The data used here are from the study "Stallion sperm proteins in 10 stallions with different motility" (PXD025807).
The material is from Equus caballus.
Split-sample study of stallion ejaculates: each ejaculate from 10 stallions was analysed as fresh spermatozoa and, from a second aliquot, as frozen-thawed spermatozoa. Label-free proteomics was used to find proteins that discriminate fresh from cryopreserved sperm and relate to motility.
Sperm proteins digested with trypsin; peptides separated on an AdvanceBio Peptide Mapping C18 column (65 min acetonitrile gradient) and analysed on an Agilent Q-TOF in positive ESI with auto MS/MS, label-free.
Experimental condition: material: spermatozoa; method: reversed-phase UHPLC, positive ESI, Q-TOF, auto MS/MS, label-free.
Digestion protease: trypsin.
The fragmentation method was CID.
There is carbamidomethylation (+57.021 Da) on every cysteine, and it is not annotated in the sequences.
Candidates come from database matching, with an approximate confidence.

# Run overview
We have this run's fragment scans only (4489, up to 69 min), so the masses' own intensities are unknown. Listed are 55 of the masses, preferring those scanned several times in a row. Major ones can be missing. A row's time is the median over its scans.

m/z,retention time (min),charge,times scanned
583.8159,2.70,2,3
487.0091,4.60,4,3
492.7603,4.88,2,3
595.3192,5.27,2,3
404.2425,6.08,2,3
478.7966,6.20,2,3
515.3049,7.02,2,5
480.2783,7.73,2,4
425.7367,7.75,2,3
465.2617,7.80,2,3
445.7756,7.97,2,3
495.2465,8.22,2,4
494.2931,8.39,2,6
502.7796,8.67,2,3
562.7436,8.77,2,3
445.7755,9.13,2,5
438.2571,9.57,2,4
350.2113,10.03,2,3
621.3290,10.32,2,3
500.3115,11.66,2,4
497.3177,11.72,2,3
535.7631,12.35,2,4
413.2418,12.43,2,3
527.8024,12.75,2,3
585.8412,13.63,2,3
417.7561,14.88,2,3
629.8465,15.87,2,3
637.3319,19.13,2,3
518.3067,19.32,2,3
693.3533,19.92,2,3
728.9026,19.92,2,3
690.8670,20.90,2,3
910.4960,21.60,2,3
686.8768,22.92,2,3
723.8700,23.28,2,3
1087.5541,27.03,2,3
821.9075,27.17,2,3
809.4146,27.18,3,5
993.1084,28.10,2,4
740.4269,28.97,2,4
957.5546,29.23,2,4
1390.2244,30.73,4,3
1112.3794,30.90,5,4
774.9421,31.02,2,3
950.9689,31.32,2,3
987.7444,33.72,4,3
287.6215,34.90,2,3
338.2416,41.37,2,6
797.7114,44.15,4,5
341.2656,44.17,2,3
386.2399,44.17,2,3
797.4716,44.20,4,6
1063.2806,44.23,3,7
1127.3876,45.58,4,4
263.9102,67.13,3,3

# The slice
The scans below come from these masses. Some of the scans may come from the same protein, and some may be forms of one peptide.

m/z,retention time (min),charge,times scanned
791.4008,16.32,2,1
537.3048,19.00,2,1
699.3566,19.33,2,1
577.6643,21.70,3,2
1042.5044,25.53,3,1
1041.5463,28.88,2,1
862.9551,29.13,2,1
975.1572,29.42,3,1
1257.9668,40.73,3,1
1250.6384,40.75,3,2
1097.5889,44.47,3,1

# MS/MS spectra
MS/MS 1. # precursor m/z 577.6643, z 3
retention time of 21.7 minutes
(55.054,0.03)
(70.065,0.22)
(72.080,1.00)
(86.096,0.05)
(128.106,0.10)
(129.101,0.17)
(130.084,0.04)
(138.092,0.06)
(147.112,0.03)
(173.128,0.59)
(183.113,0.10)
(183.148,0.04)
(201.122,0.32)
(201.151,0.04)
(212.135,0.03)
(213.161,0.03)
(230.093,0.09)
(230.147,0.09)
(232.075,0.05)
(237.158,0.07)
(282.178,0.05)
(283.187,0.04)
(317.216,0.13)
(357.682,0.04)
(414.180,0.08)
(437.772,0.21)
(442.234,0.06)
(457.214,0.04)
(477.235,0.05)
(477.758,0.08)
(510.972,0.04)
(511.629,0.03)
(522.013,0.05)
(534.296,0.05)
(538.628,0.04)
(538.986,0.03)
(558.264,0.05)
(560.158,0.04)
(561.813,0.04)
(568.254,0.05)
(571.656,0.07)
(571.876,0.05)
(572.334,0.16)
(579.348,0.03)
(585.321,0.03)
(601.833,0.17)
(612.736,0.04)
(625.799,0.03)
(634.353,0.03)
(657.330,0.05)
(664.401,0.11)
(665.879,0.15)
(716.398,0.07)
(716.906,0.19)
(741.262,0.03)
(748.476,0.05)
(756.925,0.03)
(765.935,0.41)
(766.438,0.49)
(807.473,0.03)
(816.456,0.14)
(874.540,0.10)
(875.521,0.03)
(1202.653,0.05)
Marked peaks:
  147.112 y1
  317.216 y3
  664.401 y6
  874.540 y8
  437.772 y8++
  1202.653 y11
  601.833 y11++
  665.879 y12++
  716.398 y13++
  765.935 y14++
  816.456 y15++
  201.122 b2
  477.758 b9++
  534.296 b10++
  634.353 b12++
  129.101 y1-H2O
  130.084 y1-NH3
  756.925 y14-H2O++
  183.113 b2-H2O
  282.178 b3-H2O
  173.128 a2
  571.656 p-H2O+++
  213.161 IV internal
  230.147 TK internal
  232.075 CA internal
  70.065 imm. P
  72.080 imm. V
  86.096 imm. L/I
  766.438 y14++ 13C
Rank 1: VTVTKPCAPIVTFGIK [99%]

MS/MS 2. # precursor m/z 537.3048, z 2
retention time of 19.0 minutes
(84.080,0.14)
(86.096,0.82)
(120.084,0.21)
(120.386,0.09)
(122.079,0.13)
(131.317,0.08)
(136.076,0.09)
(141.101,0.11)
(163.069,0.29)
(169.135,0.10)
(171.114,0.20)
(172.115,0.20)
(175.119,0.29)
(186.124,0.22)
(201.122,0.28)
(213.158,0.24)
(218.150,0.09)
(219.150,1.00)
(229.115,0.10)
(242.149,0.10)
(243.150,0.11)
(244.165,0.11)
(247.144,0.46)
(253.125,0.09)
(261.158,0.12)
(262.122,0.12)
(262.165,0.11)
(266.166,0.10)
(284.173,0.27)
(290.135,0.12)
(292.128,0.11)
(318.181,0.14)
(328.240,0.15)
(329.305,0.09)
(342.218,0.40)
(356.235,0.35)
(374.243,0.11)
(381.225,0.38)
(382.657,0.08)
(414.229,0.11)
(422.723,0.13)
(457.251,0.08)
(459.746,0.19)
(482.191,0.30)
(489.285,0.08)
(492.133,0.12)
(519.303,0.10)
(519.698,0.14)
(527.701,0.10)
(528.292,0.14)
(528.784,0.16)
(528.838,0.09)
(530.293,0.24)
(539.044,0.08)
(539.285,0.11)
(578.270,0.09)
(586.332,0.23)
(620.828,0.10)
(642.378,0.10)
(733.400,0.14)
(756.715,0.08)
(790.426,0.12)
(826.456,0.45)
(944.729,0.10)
Marked peaks:
  244.165 y2
  186.124 b2
  342.218 b4
  489.285 b5
  586.332 b6
  733.400 b7
  84.080 imm. K-NH3
  120.084 imm. F
Rank 1: KGVGFPFPPK [60%]; alternatively FVANIFPHK isolated at M+1 [5%]
More than one peptide fits the precursor and some of the fragments.

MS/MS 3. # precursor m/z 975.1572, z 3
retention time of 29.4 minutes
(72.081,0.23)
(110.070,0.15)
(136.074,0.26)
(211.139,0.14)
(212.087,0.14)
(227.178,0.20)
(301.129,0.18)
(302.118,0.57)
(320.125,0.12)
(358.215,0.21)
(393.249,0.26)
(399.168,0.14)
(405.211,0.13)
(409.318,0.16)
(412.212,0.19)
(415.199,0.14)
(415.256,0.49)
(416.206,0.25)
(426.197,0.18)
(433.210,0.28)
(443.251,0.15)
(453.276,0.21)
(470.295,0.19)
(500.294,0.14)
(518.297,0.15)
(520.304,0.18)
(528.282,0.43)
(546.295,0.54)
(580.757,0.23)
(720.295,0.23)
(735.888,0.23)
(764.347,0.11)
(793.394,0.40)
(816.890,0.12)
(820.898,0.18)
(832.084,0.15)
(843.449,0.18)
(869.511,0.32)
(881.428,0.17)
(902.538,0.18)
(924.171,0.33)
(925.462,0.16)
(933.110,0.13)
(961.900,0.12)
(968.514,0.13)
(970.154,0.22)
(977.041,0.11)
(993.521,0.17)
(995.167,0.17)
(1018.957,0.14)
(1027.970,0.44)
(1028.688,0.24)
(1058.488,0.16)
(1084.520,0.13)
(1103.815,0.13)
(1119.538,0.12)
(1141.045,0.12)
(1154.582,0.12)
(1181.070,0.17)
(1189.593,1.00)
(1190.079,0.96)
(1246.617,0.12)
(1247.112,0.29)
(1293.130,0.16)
Marked peaks:
  764.347 y7
  1027.970 y19++
  1084.520 y20++
  1141.045 y21++
  1189.593 y22++
  320.125 b3
  433.210 b4
  546.295 b5
  869.511 b8
  1018.957 y19-H2O++
  1181.070 y22-NH3++
  302.118 b3-H2O
  415.199 b4-H2O
  528.282 b5-H2O
  518.297 a5
  415.256 STLL internal
  72.081 imm. V
  110.070 imm. H
Rank 1: MSTLLPLLPNSCPLDVSHAICSIGDGR [90%]

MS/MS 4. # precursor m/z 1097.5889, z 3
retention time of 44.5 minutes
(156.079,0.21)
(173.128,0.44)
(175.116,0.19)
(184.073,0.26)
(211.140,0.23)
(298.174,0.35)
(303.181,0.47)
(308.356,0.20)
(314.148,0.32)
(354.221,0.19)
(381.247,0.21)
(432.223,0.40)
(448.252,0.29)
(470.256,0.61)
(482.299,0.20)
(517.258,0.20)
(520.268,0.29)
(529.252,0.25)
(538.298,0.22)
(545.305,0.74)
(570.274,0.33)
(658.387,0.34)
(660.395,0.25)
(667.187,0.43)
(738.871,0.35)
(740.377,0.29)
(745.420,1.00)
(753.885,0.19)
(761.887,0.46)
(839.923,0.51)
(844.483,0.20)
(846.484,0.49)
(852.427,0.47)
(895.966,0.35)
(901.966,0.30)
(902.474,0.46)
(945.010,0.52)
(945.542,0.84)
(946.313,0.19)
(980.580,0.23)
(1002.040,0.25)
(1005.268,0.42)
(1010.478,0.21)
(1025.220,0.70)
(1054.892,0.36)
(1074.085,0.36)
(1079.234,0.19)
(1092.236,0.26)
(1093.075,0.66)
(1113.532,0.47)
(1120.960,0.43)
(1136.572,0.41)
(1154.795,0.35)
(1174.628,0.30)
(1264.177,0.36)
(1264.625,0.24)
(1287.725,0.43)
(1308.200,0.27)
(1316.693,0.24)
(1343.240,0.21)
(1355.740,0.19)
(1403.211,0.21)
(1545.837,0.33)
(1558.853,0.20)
Marked peaks:
  175.116 y1
  303.181 y2
  432.223 y3
  545.305 y4
  658.387 y5
  745.420 y6
  844.483 y7
  945.542 y8
  1174.628 y10
  1287.725 y11
  1002.040 y17++
  1545.837 y28++
  298.174 b3
  482.299 b5
  895.966 b17++
  1558.853 b29++
  1308.200 b25-H2O++
  173.128 a2
  381.247 PLAV internal
Rank 1: SIPLAVTDALGHIMEQ[Deamidated]LNVLTQTVSILEQR [40%]; alternatively SIPLAVTDALGHIMEQLNVLTQTVSILEQR isolated at M+1 [30%]; alternatively SIPLAVTDALGHIMEQLN[Deamidated]VLTQTVSILEQR [15%]

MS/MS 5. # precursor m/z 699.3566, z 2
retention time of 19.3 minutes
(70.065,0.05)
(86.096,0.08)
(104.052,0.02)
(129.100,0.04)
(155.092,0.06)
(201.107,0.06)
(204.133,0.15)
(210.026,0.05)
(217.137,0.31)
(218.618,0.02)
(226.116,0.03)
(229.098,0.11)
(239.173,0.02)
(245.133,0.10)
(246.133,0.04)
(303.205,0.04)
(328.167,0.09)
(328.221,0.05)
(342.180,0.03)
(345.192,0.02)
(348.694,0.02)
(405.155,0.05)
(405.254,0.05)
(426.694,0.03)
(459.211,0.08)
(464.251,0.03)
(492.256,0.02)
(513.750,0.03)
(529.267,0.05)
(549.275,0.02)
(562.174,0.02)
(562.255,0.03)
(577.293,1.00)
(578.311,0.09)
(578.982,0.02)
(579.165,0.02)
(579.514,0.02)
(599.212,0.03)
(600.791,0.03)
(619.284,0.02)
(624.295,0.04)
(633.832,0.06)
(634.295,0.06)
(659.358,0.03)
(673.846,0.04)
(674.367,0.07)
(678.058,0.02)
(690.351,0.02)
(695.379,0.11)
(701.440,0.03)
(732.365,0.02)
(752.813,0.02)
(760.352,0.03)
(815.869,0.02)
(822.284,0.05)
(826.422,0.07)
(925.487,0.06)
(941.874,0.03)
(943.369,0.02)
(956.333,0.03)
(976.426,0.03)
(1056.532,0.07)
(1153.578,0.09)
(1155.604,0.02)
Marked peaks:
  204.133 y2
  303.205 y3
  695.379 y7
  826.422 y8
  925.487 y9
  1056.532 y10
  1153.578 y11
  577.293 y11++
  633.832 y12++
  245.133 b2
  342.180 b3
  760.352 b7
  129.100 y1-H2O
  217.137 a2
  690.351 p-H2O++
  201.107 PM-CO internal
  229.098 PM internal
  328.167 PMV internal
  492.256 PHTVG internal
  70.065 imm. P
  86.096 imm. L/I
  104.052 imm. M
Rank 1: MLPMVMGPHTVGK [99%]

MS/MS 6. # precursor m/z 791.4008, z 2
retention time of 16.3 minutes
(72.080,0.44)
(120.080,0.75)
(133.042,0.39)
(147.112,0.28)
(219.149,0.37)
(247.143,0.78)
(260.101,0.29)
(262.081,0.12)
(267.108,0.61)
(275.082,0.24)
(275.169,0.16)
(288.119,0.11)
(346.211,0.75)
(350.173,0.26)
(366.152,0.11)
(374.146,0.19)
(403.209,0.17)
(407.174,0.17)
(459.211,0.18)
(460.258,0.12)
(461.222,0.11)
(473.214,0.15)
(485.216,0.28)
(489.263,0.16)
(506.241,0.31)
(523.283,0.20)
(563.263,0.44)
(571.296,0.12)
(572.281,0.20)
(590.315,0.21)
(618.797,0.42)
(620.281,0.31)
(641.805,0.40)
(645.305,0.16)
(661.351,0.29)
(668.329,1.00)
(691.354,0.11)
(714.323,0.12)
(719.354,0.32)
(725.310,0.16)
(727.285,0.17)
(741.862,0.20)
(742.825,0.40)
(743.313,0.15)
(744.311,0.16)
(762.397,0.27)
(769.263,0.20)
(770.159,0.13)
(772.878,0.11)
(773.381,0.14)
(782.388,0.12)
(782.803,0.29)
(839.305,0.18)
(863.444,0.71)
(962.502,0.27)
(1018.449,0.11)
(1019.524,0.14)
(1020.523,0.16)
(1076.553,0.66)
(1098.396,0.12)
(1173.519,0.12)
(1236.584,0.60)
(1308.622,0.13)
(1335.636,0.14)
Marked peaks:
  147.112 y1
  275.169 y2
  489.263 y4
  590.315 y5
  661.351 y6
  762.397 y7
  863.444 y8
  962.502 y9
  1019.524 y10
  1076.553 y11
  1236.584 y12
  618.797 y12++
  1335.636 y13
  668.329 y13++
  741.862 y14++
  247.143 b2
  346.211 b3
  506.241 b4
  563.263 b5
  620.281 b6
  719.354 b7
  219.149 a2
  691.354 a7
  782.388 p-H2O++
  275.082 CGG internal
  288.119 ATD internal
  374.146 VCGG internal
  407.174 FVC internal
  72.080 imm. V
  120.080 imm. F
  133.042 imm. C(cam)
  1020.523 y10 13C
Rank 1: VFVCGGVTTATDVQK [99%]

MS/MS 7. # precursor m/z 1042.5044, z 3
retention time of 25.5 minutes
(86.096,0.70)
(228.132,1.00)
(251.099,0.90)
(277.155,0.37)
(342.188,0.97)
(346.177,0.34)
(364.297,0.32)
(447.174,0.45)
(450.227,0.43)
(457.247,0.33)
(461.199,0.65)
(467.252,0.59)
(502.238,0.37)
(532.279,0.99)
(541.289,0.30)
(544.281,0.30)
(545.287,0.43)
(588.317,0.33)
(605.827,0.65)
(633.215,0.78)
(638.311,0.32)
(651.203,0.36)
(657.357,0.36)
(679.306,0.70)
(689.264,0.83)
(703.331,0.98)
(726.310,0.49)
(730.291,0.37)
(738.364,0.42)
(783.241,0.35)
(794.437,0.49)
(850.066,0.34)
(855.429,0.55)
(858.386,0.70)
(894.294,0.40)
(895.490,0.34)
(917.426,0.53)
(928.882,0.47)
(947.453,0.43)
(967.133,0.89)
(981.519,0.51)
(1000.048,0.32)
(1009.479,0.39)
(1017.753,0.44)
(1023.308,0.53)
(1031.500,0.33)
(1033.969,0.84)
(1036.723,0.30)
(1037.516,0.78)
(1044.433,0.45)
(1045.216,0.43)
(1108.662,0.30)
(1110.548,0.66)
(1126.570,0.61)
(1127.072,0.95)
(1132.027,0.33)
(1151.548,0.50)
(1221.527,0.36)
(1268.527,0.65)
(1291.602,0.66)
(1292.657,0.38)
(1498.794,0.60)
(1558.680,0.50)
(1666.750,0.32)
Marked peaks:
  457.247 y4
  544.281 y5
  657.357 y6
  794.437 y7
  1110.548 y10
  1126.570 y21++
  947.453 y26+++
  689.264 b6
  1291.602 b24++
  342.188 y3-H2O
  1292.657 y12-H2O
  86.096 imm. L/I
  1127.072 y21++ 13C
Rank 1: AVDCGWGKPISESLESVSLGCVHISPANR [90%]

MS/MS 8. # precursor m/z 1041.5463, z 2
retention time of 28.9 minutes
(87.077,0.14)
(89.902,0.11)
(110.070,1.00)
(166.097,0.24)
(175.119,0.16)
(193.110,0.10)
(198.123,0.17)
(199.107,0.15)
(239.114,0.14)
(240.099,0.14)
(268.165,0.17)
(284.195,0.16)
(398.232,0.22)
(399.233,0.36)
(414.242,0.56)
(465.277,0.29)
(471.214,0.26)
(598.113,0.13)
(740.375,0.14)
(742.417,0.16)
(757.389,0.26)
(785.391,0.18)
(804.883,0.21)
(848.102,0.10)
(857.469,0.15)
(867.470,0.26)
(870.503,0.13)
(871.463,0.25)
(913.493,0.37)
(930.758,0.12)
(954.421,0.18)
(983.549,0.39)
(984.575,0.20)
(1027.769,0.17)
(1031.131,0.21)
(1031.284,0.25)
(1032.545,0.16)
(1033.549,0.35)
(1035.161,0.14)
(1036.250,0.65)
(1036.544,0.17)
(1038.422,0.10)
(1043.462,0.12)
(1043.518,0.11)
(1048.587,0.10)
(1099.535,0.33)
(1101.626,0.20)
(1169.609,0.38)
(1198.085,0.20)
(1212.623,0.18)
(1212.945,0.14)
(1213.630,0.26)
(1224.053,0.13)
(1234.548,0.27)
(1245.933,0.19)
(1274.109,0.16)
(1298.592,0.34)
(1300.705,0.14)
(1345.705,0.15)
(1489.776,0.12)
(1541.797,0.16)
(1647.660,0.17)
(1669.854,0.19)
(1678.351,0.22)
Marked peaks:
  175.119 y1
  414.242 y4
  742.417 y7
  913.493 y9
  1099.535 y11
  1212.623 y12
  239.114 b2
  465.277 b4
  757.389 b6
  983.549 b8
  1169.609 b10
  1032.545 p-H2O++
  284.195 LLG internal
  110.070 imm. H
  1213.630 y12 13C
Rank 1: HTLLEYLLGEGNLSQPAAR [99%]

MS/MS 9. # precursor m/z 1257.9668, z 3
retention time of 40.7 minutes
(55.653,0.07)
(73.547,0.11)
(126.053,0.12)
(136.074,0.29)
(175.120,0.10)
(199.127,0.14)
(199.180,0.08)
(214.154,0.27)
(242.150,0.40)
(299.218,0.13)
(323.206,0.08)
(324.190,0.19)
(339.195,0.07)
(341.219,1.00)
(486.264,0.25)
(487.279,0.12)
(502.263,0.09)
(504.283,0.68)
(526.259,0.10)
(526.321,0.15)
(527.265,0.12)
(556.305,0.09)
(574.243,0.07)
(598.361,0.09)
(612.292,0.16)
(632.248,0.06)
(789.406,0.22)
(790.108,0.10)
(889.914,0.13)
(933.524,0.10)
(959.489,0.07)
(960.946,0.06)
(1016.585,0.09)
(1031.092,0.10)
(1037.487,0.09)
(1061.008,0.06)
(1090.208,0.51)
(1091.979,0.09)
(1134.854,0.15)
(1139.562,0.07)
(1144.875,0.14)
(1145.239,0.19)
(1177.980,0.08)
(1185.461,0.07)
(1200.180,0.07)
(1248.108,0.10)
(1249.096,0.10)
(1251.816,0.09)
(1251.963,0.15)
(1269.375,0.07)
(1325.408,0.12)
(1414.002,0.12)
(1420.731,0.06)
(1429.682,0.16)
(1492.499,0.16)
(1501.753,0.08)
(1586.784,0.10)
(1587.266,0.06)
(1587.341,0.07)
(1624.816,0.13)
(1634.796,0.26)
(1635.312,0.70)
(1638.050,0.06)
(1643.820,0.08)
Marked peaks: none made
Rank 1: unidentified

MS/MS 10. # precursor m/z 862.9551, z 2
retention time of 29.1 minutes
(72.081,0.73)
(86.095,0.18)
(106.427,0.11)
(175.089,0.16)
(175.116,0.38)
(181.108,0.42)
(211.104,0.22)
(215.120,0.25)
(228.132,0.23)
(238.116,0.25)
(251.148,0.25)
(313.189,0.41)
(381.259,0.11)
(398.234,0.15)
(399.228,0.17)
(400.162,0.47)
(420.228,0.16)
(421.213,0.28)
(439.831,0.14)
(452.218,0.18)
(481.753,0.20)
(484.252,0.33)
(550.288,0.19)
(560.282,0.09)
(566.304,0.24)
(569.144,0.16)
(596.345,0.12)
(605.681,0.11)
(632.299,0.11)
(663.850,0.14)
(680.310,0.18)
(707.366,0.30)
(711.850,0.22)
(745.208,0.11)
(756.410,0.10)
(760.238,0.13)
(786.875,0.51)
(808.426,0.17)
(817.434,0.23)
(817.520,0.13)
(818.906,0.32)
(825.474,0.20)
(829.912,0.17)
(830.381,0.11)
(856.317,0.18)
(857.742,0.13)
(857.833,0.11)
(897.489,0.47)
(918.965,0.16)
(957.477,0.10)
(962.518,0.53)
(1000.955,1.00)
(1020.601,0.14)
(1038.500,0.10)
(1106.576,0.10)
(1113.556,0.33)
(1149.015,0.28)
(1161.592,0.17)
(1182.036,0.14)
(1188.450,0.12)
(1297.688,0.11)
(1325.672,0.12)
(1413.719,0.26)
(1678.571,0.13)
Marked peaks:
  175.116 y1
  452.218 y3
  825.474 y6
  962.518 y7
  756.410 y12++
  313.189 b3
  808.426 y6-NH3
  632.299 b6-H2O
  72.081 imm. V
  86.095 imm. L/I
Rank 1: VNVSSYIHFLLNYR [90%]

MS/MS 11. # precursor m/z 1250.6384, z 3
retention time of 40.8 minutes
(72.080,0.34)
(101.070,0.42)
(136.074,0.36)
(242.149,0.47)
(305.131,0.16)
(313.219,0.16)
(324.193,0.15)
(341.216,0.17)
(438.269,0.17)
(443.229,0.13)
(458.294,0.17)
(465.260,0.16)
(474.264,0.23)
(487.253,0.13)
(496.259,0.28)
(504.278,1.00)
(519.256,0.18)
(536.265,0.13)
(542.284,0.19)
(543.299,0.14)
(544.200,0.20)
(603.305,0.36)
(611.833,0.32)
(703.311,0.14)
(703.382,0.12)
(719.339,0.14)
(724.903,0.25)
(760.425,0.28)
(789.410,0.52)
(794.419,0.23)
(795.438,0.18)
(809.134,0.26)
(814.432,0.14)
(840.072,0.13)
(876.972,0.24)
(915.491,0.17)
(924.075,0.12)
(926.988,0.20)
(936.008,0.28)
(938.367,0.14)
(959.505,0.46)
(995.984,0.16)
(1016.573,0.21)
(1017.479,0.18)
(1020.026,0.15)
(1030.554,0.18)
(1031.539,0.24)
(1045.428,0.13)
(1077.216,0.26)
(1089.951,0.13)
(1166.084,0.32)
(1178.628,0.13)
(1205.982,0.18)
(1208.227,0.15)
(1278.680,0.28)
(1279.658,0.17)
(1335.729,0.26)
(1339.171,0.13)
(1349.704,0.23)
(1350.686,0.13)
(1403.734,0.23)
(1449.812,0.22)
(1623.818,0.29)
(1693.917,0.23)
Marked peaks:
  474.264 y4
  603.305 y5
  789.410 y7
  959.505 y9
  1030.554 y10
  1278.680 y12
  1349.704 y13
  1623.818 y32++
  242.149 b2
  341.216 b3
  504.278 b4
  795.438 b7
  1335.729 b13
  443.229 y8-NH3++
  1403.734 y14-NH3
  324.193 b3-NH3
  487.253 b4-NH3
  101.070 a1
  313.219 a3
  72.080 imm. V
  136.074 imm. Y
Rank 1: QIVYPPPGEGALLLASYTWSDAAATFAGLSVEDALR [90%]

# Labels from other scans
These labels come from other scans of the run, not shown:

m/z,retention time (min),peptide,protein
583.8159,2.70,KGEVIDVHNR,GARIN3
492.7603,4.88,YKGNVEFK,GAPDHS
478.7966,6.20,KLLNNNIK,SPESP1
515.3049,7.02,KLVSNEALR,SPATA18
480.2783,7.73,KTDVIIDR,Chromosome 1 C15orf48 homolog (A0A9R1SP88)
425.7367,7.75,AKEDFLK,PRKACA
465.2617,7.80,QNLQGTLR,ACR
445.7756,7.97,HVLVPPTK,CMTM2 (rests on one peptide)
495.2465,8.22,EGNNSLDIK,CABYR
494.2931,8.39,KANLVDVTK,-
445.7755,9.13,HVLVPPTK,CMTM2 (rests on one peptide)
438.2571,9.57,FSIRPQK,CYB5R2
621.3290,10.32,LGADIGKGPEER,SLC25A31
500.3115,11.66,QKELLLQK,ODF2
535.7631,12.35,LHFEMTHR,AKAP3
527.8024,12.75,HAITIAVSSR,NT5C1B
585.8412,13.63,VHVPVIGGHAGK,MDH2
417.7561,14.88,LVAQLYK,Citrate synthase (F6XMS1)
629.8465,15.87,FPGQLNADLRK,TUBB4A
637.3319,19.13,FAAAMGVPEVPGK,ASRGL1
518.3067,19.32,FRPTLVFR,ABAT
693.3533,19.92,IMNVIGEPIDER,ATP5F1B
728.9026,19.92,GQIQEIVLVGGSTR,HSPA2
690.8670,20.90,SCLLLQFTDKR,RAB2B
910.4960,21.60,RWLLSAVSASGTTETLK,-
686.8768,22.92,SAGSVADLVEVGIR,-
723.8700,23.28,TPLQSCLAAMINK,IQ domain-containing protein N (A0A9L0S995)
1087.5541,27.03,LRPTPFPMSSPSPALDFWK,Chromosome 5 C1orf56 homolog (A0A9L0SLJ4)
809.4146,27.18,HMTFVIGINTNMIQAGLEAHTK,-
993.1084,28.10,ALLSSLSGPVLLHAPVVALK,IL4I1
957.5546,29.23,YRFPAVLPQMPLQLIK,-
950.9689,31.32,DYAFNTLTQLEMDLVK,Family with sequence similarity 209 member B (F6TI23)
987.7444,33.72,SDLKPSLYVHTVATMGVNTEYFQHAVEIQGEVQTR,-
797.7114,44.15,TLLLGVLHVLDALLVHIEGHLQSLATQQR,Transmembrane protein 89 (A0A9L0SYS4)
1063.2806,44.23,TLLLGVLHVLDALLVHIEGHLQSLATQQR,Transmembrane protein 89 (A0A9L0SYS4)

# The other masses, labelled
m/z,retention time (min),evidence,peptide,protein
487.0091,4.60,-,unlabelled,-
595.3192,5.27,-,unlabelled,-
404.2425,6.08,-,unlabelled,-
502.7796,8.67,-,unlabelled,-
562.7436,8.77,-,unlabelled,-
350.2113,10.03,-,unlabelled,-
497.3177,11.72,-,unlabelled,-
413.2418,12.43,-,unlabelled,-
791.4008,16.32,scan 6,VFVCGGVTTATDVQK,BTB domain-containing protein (F7A6Z7)
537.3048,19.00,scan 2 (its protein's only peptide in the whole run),KGVGFPFPPK (uncertain),"SPATA19, if the peptide is right (rests on one peptide)"
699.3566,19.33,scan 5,MLPMVMGPHTVGK,CIMAP1A
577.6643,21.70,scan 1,VTVTKPCAPIVTFGIK,CIMAP1A
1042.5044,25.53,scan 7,AVDCGWGKPISESLESVSLGCVHISPANR,SPACA1
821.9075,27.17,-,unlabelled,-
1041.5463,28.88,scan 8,HTLLEYLLGEGNLSQPAAR,IL4I1
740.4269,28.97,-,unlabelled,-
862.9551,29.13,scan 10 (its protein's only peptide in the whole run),VNVSSYIHFLLNYR,HMGB4 (rests on one peptide)
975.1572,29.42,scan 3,MSTLLPLLPNSCPLDVSHAICSIGDGR,BTB domain-containing protein (F7A6Z7)
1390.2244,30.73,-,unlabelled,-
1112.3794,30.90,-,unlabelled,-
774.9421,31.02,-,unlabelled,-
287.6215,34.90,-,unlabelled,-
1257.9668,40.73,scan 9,unlabelled,-
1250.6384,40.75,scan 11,QIVYPPPGEGALLLASYTWSDAAATFAGLSVEDALR,IL4I1
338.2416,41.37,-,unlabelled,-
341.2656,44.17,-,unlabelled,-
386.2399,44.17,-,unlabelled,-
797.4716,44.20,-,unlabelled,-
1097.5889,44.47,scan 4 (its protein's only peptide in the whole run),SIPLAVTDALGHIMEQ[Deamidated]LNVLTQTVSILEQR (modification uncertain),GALNT4 (rests on one peptide)
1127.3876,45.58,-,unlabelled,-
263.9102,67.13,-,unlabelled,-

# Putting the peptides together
- Scans 1 and 5: 2 peptides of Ciliary microtubule associated protein 1A (CIMAP1A, F7E390). These scans cover residues 143-155 and 226-241 of its 258 residues.
- Scans 3 and 6: 2 peptides of BTB domain-containing protein (LOC100066986, F7A6Z7). These scans cover residues 502-543 of its 590 residues.
- Scans 8 and 11: 2 peptides of L-amino-acid oxidase (IL4I1, A0A5F5PJ15). These scans cover residues 231-249 and 404-439 of its 581 residues.